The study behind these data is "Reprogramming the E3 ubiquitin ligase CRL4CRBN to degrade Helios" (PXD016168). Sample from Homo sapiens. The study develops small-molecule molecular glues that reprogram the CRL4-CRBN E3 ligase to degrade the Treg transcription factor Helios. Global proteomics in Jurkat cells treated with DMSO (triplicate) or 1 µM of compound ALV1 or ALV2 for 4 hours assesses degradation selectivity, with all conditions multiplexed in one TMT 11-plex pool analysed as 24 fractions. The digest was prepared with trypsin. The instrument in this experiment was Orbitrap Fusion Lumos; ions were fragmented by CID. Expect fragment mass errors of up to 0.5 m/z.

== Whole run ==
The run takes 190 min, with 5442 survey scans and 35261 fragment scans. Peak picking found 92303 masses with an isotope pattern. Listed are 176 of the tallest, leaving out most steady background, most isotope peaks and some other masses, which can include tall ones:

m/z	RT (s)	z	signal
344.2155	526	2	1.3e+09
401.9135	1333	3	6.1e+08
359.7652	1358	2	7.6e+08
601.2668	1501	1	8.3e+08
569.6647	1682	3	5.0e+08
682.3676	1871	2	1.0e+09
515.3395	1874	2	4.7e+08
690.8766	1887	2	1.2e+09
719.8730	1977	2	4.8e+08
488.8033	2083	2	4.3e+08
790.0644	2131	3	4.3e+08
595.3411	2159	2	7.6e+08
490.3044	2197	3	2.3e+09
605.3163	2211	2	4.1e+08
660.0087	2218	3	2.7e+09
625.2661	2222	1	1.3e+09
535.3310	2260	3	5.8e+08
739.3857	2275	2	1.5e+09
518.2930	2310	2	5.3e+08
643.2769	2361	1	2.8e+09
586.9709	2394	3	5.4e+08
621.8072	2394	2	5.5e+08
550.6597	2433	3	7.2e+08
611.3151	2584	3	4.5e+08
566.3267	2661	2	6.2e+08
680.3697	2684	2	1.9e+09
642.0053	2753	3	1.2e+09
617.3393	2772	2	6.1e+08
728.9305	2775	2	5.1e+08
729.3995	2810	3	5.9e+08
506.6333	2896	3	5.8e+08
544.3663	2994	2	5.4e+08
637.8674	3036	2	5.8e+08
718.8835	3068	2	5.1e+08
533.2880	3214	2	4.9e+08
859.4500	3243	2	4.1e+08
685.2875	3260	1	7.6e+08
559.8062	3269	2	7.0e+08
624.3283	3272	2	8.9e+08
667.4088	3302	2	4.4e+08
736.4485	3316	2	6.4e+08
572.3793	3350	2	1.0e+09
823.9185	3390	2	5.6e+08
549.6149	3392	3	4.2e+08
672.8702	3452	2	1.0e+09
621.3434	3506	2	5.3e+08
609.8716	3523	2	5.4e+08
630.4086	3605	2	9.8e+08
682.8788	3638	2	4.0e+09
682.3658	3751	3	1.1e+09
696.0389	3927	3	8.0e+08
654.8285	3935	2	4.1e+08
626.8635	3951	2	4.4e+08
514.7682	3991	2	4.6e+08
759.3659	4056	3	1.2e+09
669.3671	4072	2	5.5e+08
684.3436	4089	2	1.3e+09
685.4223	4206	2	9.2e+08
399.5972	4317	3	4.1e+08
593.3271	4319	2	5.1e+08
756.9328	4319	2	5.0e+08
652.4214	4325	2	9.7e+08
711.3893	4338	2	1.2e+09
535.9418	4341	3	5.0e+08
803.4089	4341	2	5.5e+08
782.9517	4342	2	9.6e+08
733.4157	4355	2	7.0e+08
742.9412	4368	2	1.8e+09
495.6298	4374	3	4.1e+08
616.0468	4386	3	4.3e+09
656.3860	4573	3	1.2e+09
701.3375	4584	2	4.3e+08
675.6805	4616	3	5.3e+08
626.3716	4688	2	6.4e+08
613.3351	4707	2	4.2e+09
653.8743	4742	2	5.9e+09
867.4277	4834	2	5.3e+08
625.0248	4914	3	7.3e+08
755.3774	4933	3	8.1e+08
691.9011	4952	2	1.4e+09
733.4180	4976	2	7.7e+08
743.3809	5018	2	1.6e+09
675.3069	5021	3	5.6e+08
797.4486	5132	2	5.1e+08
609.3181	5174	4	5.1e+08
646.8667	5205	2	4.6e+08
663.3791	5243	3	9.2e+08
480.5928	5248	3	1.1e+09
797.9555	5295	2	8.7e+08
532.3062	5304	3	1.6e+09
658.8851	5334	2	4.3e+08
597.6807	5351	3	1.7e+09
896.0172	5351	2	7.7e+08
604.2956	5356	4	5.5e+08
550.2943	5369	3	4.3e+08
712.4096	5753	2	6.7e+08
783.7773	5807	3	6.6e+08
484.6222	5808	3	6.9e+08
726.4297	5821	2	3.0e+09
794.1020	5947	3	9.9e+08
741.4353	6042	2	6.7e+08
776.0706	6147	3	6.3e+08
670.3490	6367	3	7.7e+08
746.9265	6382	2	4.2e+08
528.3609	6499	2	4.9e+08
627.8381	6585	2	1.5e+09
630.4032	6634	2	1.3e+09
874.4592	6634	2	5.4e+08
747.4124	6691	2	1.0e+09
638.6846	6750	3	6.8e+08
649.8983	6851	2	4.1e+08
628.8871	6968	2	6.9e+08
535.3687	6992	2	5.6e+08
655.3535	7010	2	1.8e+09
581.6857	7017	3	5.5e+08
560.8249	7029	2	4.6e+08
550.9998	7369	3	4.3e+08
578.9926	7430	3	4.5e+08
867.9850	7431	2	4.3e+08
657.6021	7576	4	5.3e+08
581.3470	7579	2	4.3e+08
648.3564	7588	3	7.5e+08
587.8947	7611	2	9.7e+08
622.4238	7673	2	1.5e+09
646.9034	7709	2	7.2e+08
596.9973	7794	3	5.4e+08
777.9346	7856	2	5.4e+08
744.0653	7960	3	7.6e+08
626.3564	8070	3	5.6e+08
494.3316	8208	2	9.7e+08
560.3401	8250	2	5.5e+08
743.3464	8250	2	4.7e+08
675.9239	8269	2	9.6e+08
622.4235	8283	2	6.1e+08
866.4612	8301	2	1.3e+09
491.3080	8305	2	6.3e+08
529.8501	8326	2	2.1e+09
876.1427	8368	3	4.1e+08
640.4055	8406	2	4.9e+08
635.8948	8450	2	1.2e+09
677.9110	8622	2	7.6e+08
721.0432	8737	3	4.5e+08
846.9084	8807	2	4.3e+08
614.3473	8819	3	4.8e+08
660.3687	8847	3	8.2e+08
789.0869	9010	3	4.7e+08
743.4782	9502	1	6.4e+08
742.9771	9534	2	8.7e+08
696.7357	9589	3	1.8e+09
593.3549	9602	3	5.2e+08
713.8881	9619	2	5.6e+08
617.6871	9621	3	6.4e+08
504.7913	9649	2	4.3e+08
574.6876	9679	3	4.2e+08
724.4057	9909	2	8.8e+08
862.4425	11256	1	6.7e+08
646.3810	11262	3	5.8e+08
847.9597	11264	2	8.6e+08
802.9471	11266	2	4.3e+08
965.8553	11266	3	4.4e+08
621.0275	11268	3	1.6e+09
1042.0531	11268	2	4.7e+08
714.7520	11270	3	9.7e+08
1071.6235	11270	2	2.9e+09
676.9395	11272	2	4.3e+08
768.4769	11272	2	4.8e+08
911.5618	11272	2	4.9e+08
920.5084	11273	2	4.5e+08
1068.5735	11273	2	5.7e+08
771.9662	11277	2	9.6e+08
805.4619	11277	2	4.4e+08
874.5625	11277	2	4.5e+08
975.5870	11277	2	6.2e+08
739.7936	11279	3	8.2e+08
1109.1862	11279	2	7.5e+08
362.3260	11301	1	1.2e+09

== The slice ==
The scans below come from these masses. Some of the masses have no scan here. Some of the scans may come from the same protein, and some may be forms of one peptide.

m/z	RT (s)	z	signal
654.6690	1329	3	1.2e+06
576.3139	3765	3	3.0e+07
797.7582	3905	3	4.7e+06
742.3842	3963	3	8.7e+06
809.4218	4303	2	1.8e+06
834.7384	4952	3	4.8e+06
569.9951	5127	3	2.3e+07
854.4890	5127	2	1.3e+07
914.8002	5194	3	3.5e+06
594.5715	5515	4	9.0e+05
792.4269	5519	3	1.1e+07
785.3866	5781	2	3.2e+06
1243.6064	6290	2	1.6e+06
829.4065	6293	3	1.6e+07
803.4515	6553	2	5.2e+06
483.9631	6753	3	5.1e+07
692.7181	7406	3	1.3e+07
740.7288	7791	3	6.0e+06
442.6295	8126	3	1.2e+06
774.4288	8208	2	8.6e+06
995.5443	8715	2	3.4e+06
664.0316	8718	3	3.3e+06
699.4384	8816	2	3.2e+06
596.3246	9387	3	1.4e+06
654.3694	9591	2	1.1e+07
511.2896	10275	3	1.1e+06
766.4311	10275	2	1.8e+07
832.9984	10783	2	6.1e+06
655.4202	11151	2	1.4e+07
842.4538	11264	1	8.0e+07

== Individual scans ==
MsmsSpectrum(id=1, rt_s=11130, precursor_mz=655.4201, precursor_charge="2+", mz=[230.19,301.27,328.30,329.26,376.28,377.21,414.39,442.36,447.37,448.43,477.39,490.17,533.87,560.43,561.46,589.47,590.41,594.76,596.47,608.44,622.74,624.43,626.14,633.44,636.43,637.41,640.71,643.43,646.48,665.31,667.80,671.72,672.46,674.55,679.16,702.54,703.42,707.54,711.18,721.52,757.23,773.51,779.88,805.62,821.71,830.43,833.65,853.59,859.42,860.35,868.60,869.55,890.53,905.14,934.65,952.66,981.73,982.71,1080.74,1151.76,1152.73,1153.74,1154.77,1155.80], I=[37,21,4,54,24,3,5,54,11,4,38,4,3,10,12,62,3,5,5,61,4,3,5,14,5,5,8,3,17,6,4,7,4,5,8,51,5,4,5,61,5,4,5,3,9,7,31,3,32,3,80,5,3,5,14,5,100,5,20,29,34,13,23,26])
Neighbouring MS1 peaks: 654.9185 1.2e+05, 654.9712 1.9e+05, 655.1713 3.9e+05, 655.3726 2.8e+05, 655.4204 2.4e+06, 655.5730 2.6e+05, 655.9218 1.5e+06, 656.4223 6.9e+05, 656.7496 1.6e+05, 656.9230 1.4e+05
Ion assignments:
- y1, 376.28
- y2, 477.39
- y3, 608.44
- y4, 721.52
- y5, 868.60
- y6, 981.73
- b1, 329.26
- b2, 442.36
- b3, 589.47
- b4, 702.54
- b5, 833.65
- b6, 934.65
- a1, 301.27
- a2, 414.39
- a3, 561.46
- a4, 674.55
- a5, 805.62
- prec-H2O(2+), 646.48
- y1 isotope, 377.21
- y5 isotope, 869.55
- y6 isotope, 982.71
Candidate peptides: {"[+229.1629]-VLFLMTK[+229.1629]": "near certain, 99%"}
From: Mitogen-activated protein kinase kinase kinase kinase 1 (MAP4K1, Q92918)

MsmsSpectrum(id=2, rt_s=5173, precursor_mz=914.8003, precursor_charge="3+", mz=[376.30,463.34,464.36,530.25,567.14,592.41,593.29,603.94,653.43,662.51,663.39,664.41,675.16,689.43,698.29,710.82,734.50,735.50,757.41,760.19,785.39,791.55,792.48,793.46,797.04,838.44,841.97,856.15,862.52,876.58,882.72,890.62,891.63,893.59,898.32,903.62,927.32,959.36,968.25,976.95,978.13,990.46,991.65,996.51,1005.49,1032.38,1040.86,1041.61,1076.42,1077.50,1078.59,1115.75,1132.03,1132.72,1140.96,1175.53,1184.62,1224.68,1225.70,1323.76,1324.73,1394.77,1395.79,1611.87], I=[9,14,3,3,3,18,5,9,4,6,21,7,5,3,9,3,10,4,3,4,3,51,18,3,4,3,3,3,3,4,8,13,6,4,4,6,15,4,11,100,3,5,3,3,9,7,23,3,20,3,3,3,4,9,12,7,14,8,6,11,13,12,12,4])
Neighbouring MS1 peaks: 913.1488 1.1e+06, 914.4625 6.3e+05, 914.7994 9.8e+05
Ion assignments:
- y1, 376.30
- y2, 463.34
- y3, 592.41
- y4, 663.39
- y5, 734.50
- y6, 791.55
- y7, 890.62
- y9, 1132.72
- y11(2+), 675.16
- y13(2+), 760.19
- b6, 862.52
- b7, 990.46
- b9, 1224.68
- b10, 1323.76
- b11, 1394.77
- b11(2+), 698.29
- b15(2+), 927.32
- b16(2+), 976.95
- b18(2+), 1040.86
- b19(2+), 1076.42
- b20(2+), 1140.96
- y9-NH3, 1115.75
- b5-H2O, 757.41
- b13-H2O(2+), 797.04
- y2 isotope, 464.36
- y3 isotope, 593.29
- y4 isotope, 664.41
- y5 isotope, 735.50
- y6 isotope, 792.48
- y7 isotope, 891.63
- b7 isotope, 991.65
- b9 isotope, 1225.70
- b11 isotope, 1395.79
Candidate peptides: {"[+229.1629]-IEESSSQSFVASENQVGAAESK[+229.1629]": "near certain, 99%"}
From: NEDD4-binding protein 2 (N4BP2, Q86UW6)

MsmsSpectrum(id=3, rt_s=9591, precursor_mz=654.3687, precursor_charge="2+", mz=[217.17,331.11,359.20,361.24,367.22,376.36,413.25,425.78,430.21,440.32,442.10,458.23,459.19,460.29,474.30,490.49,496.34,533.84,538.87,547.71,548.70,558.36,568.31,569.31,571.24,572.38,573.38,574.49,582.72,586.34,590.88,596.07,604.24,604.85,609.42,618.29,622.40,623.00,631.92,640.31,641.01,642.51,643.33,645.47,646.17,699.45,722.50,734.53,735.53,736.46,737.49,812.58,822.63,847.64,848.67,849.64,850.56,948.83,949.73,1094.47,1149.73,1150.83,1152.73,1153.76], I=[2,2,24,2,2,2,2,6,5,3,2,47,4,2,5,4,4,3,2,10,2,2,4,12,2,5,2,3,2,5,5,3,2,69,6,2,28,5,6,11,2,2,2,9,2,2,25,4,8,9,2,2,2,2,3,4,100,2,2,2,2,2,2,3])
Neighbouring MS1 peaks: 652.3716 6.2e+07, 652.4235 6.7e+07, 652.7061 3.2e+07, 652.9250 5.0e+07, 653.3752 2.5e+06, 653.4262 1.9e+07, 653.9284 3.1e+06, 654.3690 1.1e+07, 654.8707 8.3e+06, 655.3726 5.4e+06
Ion assignments: no assignments
Candidate peptides: unassigned

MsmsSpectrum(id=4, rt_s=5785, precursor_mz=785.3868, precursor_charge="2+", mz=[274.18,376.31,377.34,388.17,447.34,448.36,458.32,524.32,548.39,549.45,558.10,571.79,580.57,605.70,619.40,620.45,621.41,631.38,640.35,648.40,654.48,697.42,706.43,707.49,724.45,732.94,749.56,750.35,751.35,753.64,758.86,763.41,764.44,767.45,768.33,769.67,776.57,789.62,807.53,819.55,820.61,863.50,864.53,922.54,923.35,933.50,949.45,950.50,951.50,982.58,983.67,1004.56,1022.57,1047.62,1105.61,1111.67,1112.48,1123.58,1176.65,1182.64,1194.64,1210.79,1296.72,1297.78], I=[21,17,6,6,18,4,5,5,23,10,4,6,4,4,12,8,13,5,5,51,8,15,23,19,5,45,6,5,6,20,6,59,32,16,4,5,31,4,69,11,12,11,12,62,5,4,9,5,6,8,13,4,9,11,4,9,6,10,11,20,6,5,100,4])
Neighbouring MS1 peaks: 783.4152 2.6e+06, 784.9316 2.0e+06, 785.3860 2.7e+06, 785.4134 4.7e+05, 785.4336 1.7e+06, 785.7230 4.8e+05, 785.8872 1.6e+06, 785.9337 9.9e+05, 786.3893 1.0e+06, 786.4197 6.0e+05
Ion assignments:
- y3, 274.18
- y4, 388.17
- y6, 648.40
- y7, 763.41
- y9, 949.45
- b2, 458.32
- b3, 621.41
- b5, 807.53
- b6, 922.54
- b8, 1182.64
- b9, 1296.72
- y6-NH3, 631.38
- y11-NH3, 1194.64
- b5-H2O, 789.62
- prec-H2O(2+), 776.57
- y7 isotope, 764.44
- b6 isotope, 923.35
- y9 isotope, 950.50
- b9 isotope, 1297.78
Candidate peptides: {"[+229.1629]-EVYSVDPYNPAS": "near certain, 99%"}
From: Complement receptor type 2 (CR2, P20023)

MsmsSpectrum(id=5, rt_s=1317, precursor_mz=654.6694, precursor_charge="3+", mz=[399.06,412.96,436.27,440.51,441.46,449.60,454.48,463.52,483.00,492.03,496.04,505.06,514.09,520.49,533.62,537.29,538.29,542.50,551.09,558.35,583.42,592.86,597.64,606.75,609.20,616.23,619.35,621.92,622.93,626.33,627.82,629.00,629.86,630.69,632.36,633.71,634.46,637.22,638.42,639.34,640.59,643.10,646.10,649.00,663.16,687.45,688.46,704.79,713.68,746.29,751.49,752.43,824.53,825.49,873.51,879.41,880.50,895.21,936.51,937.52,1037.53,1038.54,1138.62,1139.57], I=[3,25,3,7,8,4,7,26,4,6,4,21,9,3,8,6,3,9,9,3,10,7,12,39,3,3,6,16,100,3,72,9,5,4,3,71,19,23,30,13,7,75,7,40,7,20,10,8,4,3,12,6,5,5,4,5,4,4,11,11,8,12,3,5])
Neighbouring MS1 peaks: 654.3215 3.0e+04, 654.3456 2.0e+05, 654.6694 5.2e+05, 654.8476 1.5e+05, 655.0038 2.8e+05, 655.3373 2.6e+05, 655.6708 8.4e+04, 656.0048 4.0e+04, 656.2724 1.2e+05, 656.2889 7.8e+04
Ion assignments:
- y3, 436.27
- y4, 537.29
- y6, 751.49
- y7, 879.41
- y7(2+), 440.51
- y8, 936.51
- y9, 1037.53
- y10, 1138.62
- b3, 558.35
- b4, 687.45
- b5, 824.53
- b5(2+), 412.96
- b6(2+), 463.52
- b7(2+), 514.09
- b8(2+), 542.50
- b9(2+), 606.75
- b10(2+), 663.16
- b11(2+), 713.68
- b7-H2O(2+), 505.06
- b8-H2O(2+), 533.62
- b9-H2O(2+), 597.64
- y5 or y11(2+), 638.42
- b11-H2O(2+) or b11-NH3(2+), 704.79
- prec-H2O(3+), 649.00
- y4 isotope, 538.29
- b4 isotope, 688.46
- y6 isotope, 752.43
Candidate peptides: {"[+229.1629]-TNLEHTTGQLTTM[+15.9949]NR": "near certain, 99%"}
From: Outer kinetochore KNL1 complex subunit KNL1 (KNL1, Q8NG31)

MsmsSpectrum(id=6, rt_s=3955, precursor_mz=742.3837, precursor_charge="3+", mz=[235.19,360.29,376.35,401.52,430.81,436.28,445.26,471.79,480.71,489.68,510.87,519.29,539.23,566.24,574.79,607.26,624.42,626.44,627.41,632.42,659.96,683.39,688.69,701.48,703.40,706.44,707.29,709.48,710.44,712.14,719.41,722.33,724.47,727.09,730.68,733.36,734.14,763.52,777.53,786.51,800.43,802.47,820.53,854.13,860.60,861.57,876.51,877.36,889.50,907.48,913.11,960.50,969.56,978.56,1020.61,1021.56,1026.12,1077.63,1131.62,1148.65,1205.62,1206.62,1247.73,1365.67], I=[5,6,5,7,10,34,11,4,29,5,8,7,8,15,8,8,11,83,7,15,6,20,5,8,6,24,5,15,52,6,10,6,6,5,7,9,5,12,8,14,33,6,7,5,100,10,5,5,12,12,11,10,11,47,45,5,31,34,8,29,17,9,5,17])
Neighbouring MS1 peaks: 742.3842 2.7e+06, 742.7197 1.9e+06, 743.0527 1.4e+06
Ion assignments:
- y5, 626.44
- y6, 763.52
- y7, 860.60
- y7(2+), 430.81
- y8, 1020.61
- y8(2+), 510.87
- y9, 1148.65
- y9(2+), 574.79
- y10, 1247.73
- y10(2+), 624.42
- y11(2+), 659.96
- y12(2+), 703.40
- y15(2+), 854.13
- b2, 519.29
- b3, 632.42
- b4, 719.41
- b5, 820.53
- b6, 907.48
- b7, 978.56
- b8, 1077.63
- b8(2+), 539.23
- b9, 1205.62
- b10, 1365.67
- b10(2+), 683.39
- b12(2+), 800.43
- b14(2+), 913.11
- b15(2+), 969.56
- b16(2+), 1026.12
- y9-NH3, 1131.62
- b4-H2O, 701.48
- b5-H2O, 802.47
- b6-H2O, 889.50
- b7-H2O or b15-H2O(2+), 960.50
- y5 isotope, 627.41
- y7 isotope, 861.57
- y8 isotope, 1021.56
- b9 isotope, 1206.62
Candidate peptides: {"[+229.1629]-C[+57.0215]ELSTSAVQC[+57.0215]PHPQILR": "near certain, 99%"}
From: Complement receptor type 2 (CR2, P20023)

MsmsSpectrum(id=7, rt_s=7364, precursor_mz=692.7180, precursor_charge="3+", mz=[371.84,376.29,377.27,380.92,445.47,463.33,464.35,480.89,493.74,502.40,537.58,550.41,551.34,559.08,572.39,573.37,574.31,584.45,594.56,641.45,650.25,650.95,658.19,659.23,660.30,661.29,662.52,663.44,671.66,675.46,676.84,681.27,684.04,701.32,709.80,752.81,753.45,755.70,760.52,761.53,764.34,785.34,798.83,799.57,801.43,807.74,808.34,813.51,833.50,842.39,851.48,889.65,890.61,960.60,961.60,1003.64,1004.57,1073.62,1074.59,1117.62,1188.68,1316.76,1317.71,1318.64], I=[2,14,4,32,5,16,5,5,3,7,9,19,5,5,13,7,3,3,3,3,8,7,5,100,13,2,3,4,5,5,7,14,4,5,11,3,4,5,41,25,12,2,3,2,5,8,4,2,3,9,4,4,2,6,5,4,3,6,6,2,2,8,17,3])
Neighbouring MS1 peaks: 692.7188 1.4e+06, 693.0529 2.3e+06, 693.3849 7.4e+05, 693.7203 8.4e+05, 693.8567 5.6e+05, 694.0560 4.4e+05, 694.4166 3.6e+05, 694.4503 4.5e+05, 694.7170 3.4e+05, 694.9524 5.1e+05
Ion assignments:
- y1, 376.29
- y2, 463.33
- y3, 550.41
- y4, 663.44
- y5, 760.52
- y5(2+), 380.92
- y6, 889.65
- y7, 1003.64
- y7(2+), 502.40
- y8(2+), 559.08
- y11(2+), 709.80
- b3, 572.39
- b6, 813.51
- b7, 960.60
- b7(2+), 480.89
- b8, 1073.62
- b8(2+), 537.58
- b10, 1316.76
- b10(2+), 659.23
- b12(2+), 764.34
- b13(2+), 807.74
- b4-H2O, 641.45
- b14-H2O(2+) or b14-NH3(2+), 842.39
- y1 isotope, 377.27
- y2 isotope, 464.35
- y3 isotope, 551.34
- y5 isotope, 761.53
- y6 isotope, 890.61
Candidate peptides: {"[+229.1629]-DVQSPGFLNEPLSSK[+229.1629]": "near certain, 99%"}
From: Outer kinetochore KNL1 complex subunit KNL1 (KNL1, Q8NG31)

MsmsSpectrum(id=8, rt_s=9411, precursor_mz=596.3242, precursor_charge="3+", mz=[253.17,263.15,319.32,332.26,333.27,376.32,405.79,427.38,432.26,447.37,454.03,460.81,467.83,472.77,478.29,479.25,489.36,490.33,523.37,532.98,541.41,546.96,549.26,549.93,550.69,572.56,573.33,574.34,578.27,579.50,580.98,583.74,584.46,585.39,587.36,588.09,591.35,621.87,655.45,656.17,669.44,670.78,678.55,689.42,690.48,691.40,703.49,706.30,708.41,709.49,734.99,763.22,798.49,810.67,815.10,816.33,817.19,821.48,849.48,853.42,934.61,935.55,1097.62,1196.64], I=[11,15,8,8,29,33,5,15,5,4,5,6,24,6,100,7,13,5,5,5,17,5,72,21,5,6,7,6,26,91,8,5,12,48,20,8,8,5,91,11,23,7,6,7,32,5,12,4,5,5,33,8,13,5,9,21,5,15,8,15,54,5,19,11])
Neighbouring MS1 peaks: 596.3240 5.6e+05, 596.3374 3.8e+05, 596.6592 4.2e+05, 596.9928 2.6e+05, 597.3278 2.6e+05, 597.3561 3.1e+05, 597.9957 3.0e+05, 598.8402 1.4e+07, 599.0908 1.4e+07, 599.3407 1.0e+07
Ion assignments:
- y2, 253.17
- y4, 478.29
- y5, 591.35
- y6, 690.48
- y7, 853.42
- y7(2+), 427.38
- y9(2+), 541.41
- b4, 706.30
- b5, 821.48
- b6, 934.61
- b6(2+), 467.83
- b7, 1097.62
- b7(2+), 549.26
- b9(2+), 655.45
- b12(2+), 816.33
- y10 or b8, 1196.64
- y4 isotope, 479.25
- y6 isotope, 691.40
- b6 isotope, 935.55
Candidate peptides: {"[+229.1629]-VYVDDIYVIPQPH": "near certain, 99%"}
From: Outer kinetochore KNL1 complex subunit KNL1 (KNL1, Q8NG31)

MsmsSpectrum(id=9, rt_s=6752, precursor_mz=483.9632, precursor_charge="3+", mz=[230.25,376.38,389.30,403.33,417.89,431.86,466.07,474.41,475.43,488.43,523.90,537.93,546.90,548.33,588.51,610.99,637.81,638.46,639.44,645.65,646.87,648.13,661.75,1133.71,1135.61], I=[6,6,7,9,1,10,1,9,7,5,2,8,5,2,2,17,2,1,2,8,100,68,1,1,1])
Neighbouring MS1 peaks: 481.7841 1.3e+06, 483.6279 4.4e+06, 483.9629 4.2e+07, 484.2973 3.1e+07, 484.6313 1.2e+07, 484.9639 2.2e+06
Ion assignments:
- y3, 588.51
- y6(2+), 610.99
- b5(2+), 431.86
- b6(2+), 488.43
Candidate peptides: {"EVM[+15.9949]EK[+229.1629]LVK[+229.1629]": "likely, 80%", "another sequence or form": "long shot, 20%"}
From: Zinc finger and BTB domain-containing protein 40 (ZBTB40, Q9NUA8), if the peptide is right

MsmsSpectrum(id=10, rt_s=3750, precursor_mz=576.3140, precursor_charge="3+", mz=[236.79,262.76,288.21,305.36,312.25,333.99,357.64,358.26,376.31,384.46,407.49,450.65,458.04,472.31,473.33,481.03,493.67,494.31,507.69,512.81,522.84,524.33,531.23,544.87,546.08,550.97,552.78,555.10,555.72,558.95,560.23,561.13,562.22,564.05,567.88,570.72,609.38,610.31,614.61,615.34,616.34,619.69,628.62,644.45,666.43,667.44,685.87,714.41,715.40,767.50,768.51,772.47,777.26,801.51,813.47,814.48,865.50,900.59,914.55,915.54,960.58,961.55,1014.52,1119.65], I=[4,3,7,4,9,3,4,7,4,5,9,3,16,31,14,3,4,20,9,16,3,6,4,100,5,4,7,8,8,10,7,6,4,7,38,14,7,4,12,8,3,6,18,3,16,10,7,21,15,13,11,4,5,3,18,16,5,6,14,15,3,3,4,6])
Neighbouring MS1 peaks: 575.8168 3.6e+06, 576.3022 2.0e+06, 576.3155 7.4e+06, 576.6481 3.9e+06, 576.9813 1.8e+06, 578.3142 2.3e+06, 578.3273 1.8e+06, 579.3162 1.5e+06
Ion assignments:
- y2, 288.21
- y4, 472.31
- y4(2+), 236.79
- y5, 609.38
- y6, 666.43
- y7, 767.50
- y7(2+), 384.46
- y8, 914.55
- y8(2+), 458.04
- y9(2+), 507.69
- b3, 615.34
- b4, 714.41
- b5, 813.47
- b5(2+), 407.49
- b6, 960.58
- b9(2+), 628.62
- prec-H2O(3+), 570.72
- b3 isotope, 616.34
Candidate peptides: {"[+229.1629]-QPC[+57.0215]VVFTGHPSLR": "near certain, 99%"}
From: Integrator complex subunit 9 (INTS9, Q9NV88)

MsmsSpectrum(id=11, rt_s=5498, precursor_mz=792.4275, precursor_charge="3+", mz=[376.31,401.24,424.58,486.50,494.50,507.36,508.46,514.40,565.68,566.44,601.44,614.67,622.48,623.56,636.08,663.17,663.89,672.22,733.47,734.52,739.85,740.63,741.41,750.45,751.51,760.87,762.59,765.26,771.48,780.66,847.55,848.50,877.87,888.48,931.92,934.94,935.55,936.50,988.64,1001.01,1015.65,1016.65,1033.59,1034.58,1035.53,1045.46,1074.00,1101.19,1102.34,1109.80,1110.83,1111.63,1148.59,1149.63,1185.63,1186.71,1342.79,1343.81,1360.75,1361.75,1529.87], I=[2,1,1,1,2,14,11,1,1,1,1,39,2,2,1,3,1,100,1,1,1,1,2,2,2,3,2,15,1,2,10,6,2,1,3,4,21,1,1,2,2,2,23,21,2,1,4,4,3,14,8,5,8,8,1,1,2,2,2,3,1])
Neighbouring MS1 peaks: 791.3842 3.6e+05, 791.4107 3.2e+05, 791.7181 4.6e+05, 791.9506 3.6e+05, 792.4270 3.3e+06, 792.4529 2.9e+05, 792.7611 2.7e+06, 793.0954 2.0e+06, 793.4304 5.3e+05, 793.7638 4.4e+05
Ion assignments:
- y1, 376.31
- y2, 507.36
- y4, 750.45
- y5, 847.55
- y6, 1033.59
- y7, 1148.59
- b6, 1015.65
- b8(2+), 614.67
- b9, 1342.79
- b9(2+), 672.22
- b10(2+), 765.26
- b13(2+), 934.94
- y8-H2O(2+), 623.56
- y5 isotope, 848.50
- b9 isotope, 1343.81
Candidate peptides: {"[+229.1629]-GNLSGK[+229.1629]PDDWPQDMK[+229.1629]": "near certain, 99%"}
From: Leukocyte receptor cluster member 8 (LENG8, Q96PV6)

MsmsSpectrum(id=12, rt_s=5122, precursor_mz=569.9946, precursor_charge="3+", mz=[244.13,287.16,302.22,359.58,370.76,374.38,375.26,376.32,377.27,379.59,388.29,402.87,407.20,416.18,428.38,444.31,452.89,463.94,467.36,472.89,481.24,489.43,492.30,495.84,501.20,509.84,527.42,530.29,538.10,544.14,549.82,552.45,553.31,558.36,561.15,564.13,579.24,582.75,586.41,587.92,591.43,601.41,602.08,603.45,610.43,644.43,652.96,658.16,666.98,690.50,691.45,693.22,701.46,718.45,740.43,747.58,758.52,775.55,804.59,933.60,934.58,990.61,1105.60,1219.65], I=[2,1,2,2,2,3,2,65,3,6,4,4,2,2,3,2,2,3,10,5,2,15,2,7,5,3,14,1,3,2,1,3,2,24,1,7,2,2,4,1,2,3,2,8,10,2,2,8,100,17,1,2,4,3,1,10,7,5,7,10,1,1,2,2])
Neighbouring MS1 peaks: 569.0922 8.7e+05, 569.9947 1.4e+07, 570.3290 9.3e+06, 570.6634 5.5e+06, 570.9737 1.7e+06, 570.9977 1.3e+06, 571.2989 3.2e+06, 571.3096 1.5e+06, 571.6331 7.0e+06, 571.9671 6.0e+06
Ion assignments:
- y1, 376.32
- y2, 489.43
- y3, 603.45
- y4, 718.45
- y5, 775.55
- y5(2+), 388.29
- y6(2+), 452.89
- y7(2+), 481.24
- y8(2+), 509.84
- b2, 428.38
- b3, 527.42
- b5, 747.58
- b6, 804.59
- b6(2+), 402.87
- b7, 933.60
- b7(2+), 467.36
- b8, 990.61
- b8(2+), 495.84
- b9, 1105.60
- b10, 1219.65
- b10(2+), 610.43
- b11(2+), 666.98
- y3-NH3, 586.41
- y4-NH3, 701.46
- y5-NH3, 758.52
- b10-H2O(2+), 601.41
- b4 or y11(2+), 690.50
- prec-H2O(3+), 564.13
- y1 isotope, 377.27
- b7 isotope, 934.58
Candidate peptides: {"[+229.1629]-VVVYGGEGDNLK[+229.1629]": "near certain, 99%"}
From: E3 ubiquitin-protein ligase HECTD3 (HECTD3, Q5T447)

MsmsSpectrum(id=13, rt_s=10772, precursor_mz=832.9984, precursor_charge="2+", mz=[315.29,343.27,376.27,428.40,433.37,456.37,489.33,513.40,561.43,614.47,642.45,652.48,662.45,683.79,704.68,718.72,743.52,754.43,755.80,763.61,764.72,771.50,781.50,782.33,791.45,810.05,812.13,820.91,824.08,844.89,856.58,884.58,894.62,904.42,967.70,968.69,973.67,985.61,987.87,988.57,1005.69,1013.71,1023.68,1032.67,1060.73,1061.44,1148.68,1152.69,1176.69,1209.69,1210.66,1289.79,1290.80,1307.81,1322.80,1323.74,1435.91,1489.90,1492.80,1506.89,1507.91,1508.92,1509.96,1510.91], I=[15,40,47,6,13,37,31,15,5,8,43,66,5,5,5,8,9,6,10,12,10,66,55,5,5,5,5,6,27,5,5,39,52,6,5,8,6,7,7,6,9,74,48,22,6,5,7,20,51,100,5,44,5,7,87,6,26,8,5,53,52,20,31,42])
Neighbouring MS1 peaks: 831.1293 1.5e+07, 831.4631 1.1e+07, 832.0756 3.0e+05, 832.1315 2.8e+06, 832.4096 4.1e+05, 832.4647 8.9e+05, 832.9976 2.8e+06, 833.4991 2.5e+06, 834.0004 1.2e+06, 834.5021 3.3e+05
Ion assignments:
- y1, 376.27
- y2, 489.33
- y3, 652.48
- y4, 781.50
- y5, 894.62
- y6, 1023.68
- y7, 1152.69
- y8, 1209.69
- y9, 1322.80
- b1, 343.27
- b2, 456.37
- b3, 513.40
- b4, 642.45
- b5, 771.50
- b6, 884.58
- b7, 1013.71
- b8, 1176.69
- b9, 1289.79
- y6-H2O, 1005.69
- b5-NH3, 754.43
- a1, 315.29
- a2, 428.40
- a4, 614.47
- a5, 743.52
- a6, 856.58
- a7, 985.61
- a8, 1148.68
- prec-H2O(2+), 824.08
- y4 isotope, 782.33
- y8 isotope, 1210.66
- b9 isotope, 1290.80
- y9 isotope, 1323.74
Candidate peptides: {"[+229.1629]-LLGEEIEYLK[+229.1629]": "near certain, 99%"}
From: Outer kinetochore KNL1 complex subunit KNL1 (KNL1, Q8NG31)

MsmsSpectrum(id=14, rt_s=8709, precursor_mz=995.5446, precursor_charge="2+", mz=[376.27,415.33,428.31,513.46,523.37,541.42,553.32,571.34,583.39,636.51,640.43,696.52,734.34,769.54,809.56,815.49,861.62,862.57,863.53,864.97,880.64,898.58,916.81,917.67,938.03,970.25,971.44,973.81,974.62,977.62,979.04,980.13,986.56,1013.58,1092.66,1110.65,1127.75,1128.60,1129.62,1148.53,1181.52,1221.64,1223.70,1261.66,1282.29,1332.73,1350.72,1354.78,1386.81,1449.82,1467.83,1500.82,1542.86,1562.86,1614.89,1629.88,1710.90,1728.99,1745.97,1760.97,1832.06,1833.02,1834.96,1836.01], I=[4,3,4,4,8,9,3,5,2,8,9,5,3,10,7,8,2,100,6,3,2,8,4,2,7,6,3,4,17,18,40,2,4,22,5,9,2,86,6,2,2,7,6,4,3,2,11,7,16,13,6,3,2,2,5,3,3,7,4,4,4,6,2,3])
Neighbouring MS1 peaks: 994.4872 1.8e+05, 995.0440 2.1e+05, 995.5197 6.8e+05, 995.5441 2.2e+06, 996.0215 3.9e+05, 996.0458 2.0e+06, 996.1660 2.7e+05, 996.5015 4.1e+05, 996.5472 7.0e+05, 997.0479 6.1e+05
Ion assignments:
- y1, 376.27
- y3, 636.51
- y5, 862.57
- y6, 977.62
- y7, 1092.66
- y8, 1221.64
- y9, 1350.72
- y10, 1449.82
- y11, 1562.86
- b2, 428.31
- b3, 541.42
- b4, 640.43
- b5, 769.54
- b6, 898.58
- b7, 1013.58
- b8, 1128.60
- b10, 1354.78
- b11, 1467.83
- b12, 1614.89
- y9-H2O, 1332.73
- b6-H2O, 880.64
- b8-H2O, 1110.65
- a3, 513.46
- prec-H2O(2+), 986.56
- y5 isotope, 863.53
- b8 isotope, 1129.62
Candidate peptides: {"[+229.1629]-PTIVEEDDPELFK[+229.1629]": "near certain, 99%"}
From: DnaJ homolog subfamily C member 8 (DNAJC8, O75937)

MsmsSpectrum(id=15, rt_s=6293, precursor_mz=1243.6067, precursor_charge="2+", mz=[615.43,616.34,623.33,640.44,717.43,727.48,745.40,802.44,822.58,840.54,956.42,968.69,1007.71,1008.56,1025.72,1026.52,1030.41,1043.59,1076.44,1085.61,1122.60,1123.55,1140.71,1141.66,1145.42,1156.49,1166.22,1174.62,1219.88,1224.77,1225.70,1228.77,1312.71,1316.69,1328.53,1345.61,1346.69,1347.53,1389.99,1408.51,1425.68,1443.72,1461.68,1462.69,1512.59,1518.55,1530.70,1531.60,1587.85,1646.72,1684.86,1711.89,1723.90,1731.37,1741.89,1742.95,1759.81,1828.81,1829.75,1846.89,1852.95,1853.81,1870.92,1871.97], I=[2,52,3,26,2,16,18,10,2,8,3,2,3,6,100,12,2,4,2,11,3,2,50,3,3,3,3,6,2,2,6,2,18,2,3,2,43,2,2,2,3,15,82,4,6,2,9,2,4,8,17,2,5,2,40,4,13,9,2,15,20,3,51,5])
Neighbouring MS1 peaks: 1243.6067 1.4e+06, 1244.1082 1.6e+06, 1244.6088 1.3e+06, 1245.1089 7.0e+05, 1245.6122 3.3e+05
Ion assignments:
- y6, 640.44
- y7, 727.48
- y8, 840.54
- y9, 968.69
- y10, 1025.72
- y11, 1140.71
- y13, 1312.71
- y14, 1443.72
- y15, 1530.70
- y16, 1587.85
- y17, 1684.86
- y18, 1741.89
- y19, 1870.92
- y22(2+), 1085.61
- b4, 616.34
- b5, 745.40
- b6, 802.44
- b8, 956.42
- b9, 1043.59
- b10, 1174.62
- b12, 1346.69
- b13, 1461.68
- b15, 1646.72
- b16, 1759.81
- b17, 1846.89
- y8-H2O, 822.58
- y10-H2O, 1007.71
- y10-NH3, 1008.56
- y11-H2O, 1122.60
- y14-H2O, 1425.68
- y18-H2O, 1723.90
- y19-H2O, 1852.95
- b10-H2O, 1156.49
- b12-H2O, 1328.53
- b17-H2O, 1828.81
- a5, 717.43
- y11-H2O isotope, 1123.55
- y11 isotope, 1141.66
- b12 isotope, 1347.53
- b13 isotope, 1462.69
- y15 isotope, 1531.60
- y18 isotope, 1742.95
- y19 isotope, 1871.97
Candidate peptides: {"[+229.1629]-SPSDEGPGSMGDDGQLSPGVLVR": "near certain, 99%"}
From: Mitogen-activated protein kinase kinase kinase kinase 1 (MAP4K1, Q92918)

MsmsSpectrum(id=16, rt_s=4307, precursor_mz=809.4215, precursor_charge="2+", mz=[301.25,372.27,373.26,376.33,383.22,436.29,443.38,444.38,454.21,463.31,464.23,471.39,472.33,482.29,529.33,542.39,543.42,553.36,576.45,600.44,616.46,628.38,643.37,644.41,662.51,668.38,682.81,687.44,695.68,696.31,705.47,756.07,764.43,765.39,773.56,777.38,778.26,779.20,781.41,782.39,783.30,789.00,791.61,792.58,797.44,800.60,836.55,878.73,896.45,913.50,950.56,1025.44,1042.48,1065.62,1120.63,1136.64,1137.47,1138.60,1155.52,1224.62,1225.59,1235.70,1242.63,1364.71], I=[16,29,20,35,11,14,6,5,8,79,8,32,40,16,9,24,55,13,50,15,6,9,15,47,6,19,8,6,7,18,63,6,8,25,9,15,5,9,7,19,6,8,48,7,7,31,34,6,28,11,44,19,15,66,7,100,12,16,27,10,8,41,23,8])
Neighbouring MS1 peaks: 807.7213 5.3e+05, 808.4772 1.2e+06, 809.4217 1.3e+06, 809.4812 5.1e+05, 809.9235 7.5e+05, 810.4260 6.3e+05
Ion assignments:
- y1, 376.33
- y2, 463.31
- y3, 576.45
- y4, 705.47
- y5, 836.55
- y6, 950.56
- y7, 1065.62
- y8, 1136.64
- y9, 1235.70
- y10, 1364.71
- y10(2+), 682.81
- b4, 383.22
- b5, 482.29
- b6, 553.36
- b7, 668.38
- b8, 782.39
- b9, 913.50
- b10, 1042.48
- b11, 1155.52
- b12, 1242.63
- y4-H2O, 687.44
- b8-H2O, 764.43
- b8-NH3, 765.39
- b9-NH3, 896.45
- b10-NH3, 1025.44
- b11-NH3, 1138.60
- b12-H2O, 1224.62
- a5, 454.21
- prec-H2O(2+), 800.60
- b8 isotope, 783.30
- y8 isotope, 1137.47
Candidate peptides: {"GPVEVADNMELSK[+229.1629]": "near certain, 99%"}
From: Outer kinetochore KNL1 complex subunit KNL1 (KNL1, Q8NG31)

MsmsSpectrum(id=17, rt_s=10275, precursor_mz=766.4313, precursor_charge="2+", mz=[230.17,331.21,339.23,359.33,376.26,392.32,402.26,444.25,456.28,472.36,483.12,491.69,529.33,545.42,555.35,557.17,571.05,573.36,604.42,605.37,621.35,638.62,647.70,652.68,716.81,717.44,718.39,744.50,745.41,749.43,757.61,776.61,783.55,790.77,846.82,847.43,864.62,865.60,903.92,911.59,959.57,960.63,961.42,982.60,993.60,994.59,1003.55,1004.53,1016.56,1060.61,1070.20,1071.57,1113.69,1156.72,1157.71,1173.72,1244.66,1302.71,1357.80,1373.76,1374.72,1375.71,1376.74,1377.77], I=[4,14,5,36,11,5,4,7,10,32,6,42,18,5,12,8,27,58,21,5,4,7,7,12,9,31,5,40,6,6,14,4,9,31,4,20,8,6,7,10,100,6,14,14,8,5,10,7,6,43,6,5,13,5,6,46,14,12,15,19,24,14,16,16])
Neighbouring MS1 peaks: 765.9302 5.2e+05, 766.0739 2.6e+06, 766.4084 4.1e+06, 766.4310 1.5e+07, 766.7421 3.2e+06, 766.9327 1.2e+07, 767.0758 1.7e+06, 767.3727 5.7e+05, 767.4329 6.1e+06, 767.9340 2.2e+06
Ion assignments:
- y5, 621.35
- y6, 749.43
- y8, 959.57
- y9, 1060.61
- y10, 1173.72
- b1, 359.33
- b2, 472.36
- b3, 573.36
- b5, 783.55
- b6, 911.59
- b7, 982.60
- b8, 1113.69
- b9, 1244.66
- b10, 1357.80
- y3-NH3, 402.26
- y5-NH3, 604.42
- y10-NH3, 1156.72
- b3-H2O, 555.35
- a1, 331.21
- a2, 444.25
- a3, 545.42
- prec-H2O(2+), 757.61
- y5-NH3 isotope, 605.37
- y8 isotope, 960.63
Candidate peptides: {"[+229.1629]-ELTPLQAMMLR": "near certain, 99%"}
From: WW domain-binding protein 11 (WBP11, Q9Y2W2)

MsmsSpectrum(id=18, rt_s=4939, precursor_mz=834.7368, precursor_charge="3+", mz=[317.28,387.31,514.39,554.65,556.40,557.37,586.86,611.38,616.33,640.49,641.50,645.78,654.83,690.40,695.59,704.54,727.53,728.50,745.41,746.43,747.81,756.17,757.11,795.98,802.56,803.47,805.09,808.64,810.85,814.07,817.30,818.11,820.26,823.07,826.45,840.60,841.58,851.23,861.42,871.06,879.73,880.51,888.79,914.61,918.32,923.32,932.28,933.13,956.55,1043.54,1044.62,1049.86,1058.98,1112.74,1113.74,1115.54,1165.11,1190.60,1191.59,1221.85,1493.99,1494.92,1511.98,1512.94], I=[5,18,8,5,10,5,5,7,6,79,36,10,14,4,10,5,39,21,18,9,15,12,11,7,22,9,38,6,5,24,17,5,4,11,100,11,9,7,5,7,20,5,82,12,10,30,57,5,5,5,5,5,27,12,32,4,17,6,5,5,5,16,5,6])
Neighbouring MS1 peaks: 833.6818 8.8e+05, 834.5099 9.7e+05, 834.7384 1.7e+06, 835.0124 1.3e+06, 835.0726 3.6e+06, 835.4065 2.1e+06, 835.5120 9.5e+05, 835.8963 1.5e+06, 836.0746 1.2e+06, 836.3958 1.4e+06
Relative to scan 15, this peptide measures about 15.99 Da heavier. The peaks in common include scan 15's b4, b5, b8, b9, y6, y7 and y8. Moved by the same mass: that scan's b10 to 1190.60.
Ion assignments:
- y3, 387.31
- y6, 640.49
- y7, 727.53
- y8, 840.60
- y17(2+), 851.23
- b1, 317.28
- b4, 616.33
- b5, 745.41
- b8, 956.55
- b9, 1043.54
- b10, 1190.60
- b16(2+), 888.79
- b17(2+), 932.28
- b15-H2O(2+), 823.07
- y16(2+) or b6, 802.56
- y18(2+) or b16-H2O(2+), 879.73
- y6 isotope, 641.50
- y7 isotope, 728.50
- b5 isotope, 746.43
- b10 isotope, 1191.59
Candidate peptides: {"[+229.1629]-SPSDEGPGSM[+15.9949]GDDGQLSPGVLVR": "near certain, 99%"}
From: Mitogen-activated protein kinase kinase kinase kinase 1 (MAP4K1, Q92918)

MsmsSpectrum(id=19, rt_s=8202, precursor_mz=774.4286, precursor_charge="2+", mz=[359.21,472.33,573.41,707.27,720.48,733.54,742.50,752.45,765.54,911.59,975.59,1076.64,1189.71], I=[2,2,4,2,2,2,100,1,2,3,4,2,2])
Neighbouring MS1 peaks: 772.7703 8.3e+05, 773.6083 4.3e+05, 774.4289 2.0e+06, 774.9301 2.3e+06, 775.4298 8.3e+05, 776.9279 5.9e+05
Ion assignments:
- y8, 975.59
- y9, 1076.64
- y10, 1189.71
- b1, 359.21
- b2, 472.33
- b3, 573.41
- b6, 911.59
Candidate peptides: {"[+229.1629]-ELTPLQAMM[+15.9949]LR": "toss-up, 45%", "[+229.1629]-ELTPLQAM[+15.9949]MLR": "toss-up, 45%"}
From: WW domain-binding protein 11 (WBP11, Q9Y2W2)

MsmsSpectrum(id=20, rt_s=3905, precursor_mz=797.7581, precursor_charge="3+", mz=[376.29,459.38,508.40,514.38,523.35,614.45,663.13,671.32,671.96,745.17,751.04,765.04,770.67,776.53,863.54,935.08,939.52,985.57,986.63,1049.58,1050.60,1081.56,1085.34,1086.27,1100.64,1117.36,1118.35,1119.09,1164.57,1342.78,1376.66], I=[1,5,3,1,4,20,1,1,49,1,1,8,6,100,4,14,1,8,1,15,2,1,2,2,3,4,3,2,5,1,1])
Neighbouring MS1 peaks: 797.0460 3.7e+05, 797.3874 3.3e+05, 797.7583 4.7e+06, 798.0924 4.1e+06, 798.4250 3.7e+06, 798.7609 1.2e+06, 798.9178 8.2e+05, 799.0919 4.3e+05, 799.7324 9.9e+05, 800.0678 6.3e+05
Relative to scan 11, the neutral mass is about 15.99 Da heavier. The peaks in common include scan 11's b8(2+), b9, b9(2+), b10(2+), b13(2+) and y1. Moved by the same mass: that scan's y2 to 523.35, y5 to 863.54, y6 to 1049.58, y7 to 1164.57.
Ion assignments:
- y1, 376.29
- y2, 523.35
- y5, 863.54
- y6, 1049.58
- y7, 1164.57
- y9, 1376.66
- b3, 514.38
- b6(2+), 508.40
- b8(2+), 614.45
- b9, 1342.78
- b9(2+), 671.96
- b10(2+), 765.04
- b13(2+), 935.08
- y6 isotope, 1050.60
Candidate peptides: {"[+229.1629]-GNLSGK[+229.1629]PDDWPQDM[+15.9949]K[+229.1629]": "near certain, 99%"}
From: Leukocyte receptor cluster member 8 (LENG8, Q96PV6)

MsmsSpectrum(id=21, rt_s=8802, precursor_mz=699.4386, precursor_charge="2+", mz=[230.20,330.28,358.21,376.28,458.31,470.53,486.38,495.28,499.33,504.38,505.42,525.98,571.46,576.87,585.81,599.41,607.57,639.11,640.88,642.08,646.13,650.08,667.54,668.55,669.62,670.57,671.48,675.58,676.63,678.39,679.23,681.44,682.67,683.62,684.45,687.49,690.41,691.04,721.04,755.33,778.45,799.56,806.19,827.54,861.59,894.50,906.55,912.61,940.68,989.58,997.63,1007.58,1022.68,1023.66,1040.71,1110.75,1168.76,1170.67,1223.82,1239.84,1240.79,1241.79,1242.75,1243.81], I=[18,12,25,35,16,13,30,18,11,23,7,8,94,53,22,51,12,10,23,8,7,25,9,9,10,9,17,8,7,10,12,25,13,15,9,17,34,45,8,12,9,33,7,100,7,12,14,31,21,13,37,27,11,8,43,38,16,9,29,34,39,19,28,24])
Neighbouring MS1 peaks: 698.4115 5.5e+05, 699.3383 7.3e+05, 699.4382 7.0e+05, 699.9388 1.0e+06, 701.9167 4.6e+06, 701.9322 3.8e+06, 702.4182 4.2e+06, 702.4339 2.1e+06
Ion assignments:
- y5, 571.46
- y7, 799.56
- y8, 912.61
- y9, 1040.71
- b1, 358.21
- b2, 486.38
- b3, 599.41
- b5, 827.54
- b6, 940.68
- b7, 997.63
- b8, 1110.75
- b9, 1223.82
- y9-H2O, 1022.68
- b4-NH3, 681.44
- a1, 330.28
- a2 or y4, 458.31
- prec-H2O(2+), 690.41
Candidate peptides: {"[+229.1629]-QQLVELGLLR": "near certain, 99%"}
From: Centrosomal protein of 112 kDa (CEP112, Q8N8E3)

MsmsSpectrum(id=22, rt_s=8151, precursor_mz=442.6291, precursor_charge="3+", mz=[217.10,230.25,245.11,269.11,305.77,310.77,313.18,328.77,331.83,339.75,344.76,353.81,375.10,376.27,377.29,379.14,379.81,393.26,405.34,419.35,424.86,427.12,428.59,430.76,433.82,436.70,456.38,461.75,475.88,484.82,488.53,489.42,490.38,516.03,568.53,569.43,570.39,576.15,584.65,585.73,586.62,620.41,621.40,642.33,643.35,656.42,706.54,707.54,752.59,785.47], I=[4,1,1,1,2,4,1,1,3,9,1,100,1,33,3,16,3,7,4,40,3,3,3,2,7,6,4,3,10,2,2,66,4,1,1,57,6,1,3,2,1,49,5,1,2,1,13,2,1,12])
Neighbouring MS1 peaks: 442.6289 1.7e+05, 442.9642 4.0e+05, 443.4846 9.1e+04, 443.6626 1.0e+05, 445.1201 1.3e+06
Ion assignments:
- y1, 376.27
- y2, 489.42
- y3, 620.41
- y3(2+), 310.77
- y4(2+), 379.14
- b2, 456.38
- b3, 569.43
- b4, 706.54
- b4(2+), 353.81
- b5(2+), 419.35
- b6(2+), 475.88
- y1 isotope, 377.29
- y2 isotope, 490.38
- b3 isotope, 570.39
- y3 isotope, 621.40
- b4 isotope, 707.54
Candidate peptides: {"[+229.1629]-LLLHMLK[+229.1629]": "toss-up, 60%", "[+229.1629]-LIIHMLK[+229.1629]": "long shot, 35%"}
From: Centrosomal protein of 112 kDa (CEP112, Q8N8E3) (or a close relative)

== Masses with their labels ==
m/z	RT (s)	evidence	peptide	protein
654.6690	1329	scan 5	[+229.1629]-TNLEHTTGQLTTM[+15.9949]NR	KNL1
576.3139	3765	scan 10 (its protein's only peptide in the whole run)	[+229.1629]-QPC[+57.0215]VVFTGHPSLR	INTS9 (rests on one peptide)
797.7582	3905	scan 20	[+229.1629]-GNLSGK[+229.1629]PDDWPQDM[+15.9949]K[+229.1629]	LENG8
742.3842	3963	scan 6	[+229.1629]-C[+57.0215]ELSTSAVQC[+57.0215]PHPQILR	CR2
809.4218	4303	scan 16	GPVEVADNMELSK[+229.1629]	KNL1
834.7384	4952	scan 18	[+229.1629]-SPSDEGPGSM[+15.9949]GDDGQLSPGVLVR	MAP4K1
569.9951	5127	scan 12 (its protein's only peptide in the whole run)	[+229.1629]-VVVYGGEGDNLK[+229.1629]	HECTD3 (rests on one peptide)
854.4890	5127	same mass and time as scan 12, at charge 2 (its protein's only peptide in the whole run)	[+229.1629]-VVVYGGEGDNLK[+229.1629]	HECTD3 (rests on one peptide)
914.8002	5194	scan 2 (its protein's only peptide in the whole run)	[+229.1629]-IEESSSQSFVASENQVGAAESK[+229.1629]	N4BP2 (rests on one peptide)
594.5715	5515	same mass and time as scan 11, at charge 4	[+229.1629]-GNLSGK[+229.1629]PDDWPQDMK[+229.1629]	LENG8
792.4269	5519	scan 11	[+229.1629]-GNLSGK[+229.1629]PDDWPQDMK[+229.1629]	LENG8
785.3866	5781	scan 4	[+229.1629]-EVYSVDPYNPAS	CR2
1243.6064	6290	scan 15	[+229.1629]-SPSDEGPGSMGDDGQLSPGVLVR	MAP4K1
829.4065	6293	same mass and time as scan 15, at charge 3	[+229.1629]-SPSDEGPGSMGDDGQLSPGVLVR	MAP4K1
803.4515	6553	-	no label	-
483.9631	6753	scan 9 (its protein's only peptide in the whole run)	EVM[+15.9949]EK[+229.1629]LVK[+229.1629] (uncertain)	ZBTB40, if the peptide is right (rests on one peptide)
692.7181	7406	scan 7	[+229.1629]-DVQSPGFLNEPLSSK[+229.1629]	KNL1
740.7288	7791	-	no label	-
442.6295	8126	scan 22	[+229.1629]-LLLHMLK[+229.1629] (I or L uncertain)	CEP112 (or a close relative)
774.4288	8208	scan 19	[+229.1629]-ELTPLQAMM[+15.9949]LR (site uncertain)	WBP11
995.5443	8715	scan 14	[+229.1629]-PTIVEEDDPELFK[+229.1629]	DNAJC8
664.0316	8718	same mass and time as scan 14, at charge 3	[+229.1629]-PTIVEEDDPELFK[+229.1629]	DNAJC8
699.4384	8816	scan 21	[+229.1629]-QQLVELGLLR	CEP112
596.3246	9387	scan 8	[+229.1629]-VYVDDIYVIPQPH	KNL1
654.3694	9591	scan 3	no label	-
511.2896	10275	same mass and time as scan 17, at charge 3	[+229.1629]-ELTPLQAMMLR	WBP11
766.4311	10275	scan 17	[+229.1629]-ELTPLQAMMLR	WBP11
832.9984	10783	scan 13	[+229.1629]-LLGEEIEYLK[+229.1629]	KNL1
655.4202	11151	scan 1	[+229.1629]-VLFLMTK[+229.1629]	MAP4K1
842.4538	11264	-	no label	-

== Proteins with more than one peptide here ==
- Scans 1, 15 and 18: 2 peptides of Mitogen-activated protein kinase kinase kinase kinase 1 (MAP4K1, Q92918). These scans cover residues 223-229 and 405-427 of its 833 residues.
- Scans 4 and 6: 2 peptides of Complement receptor type 2 (CR2, P20023). These scans cover residues 342-358 and 1022-1033 of its 1033 residues.
- Scans 5, 7, 8, 13 and 16: 5 peptides of Outer kinetochore KNL1 complex subunit KNL1 (KNL1, Q8NG31). These scans cover residues 811-825, 1052-1064, 1073-1087, 1458-1470 and 2238-2247 of its 2342 residues.
- Scans 21 and 22: 2 peptides of Centrosomal protein of 112 kDa (CEP112, Q8N8E3). These scans cover residues 69-75 and 746-755 of its 955 residues. 1 of the peptides could also come from a close relative.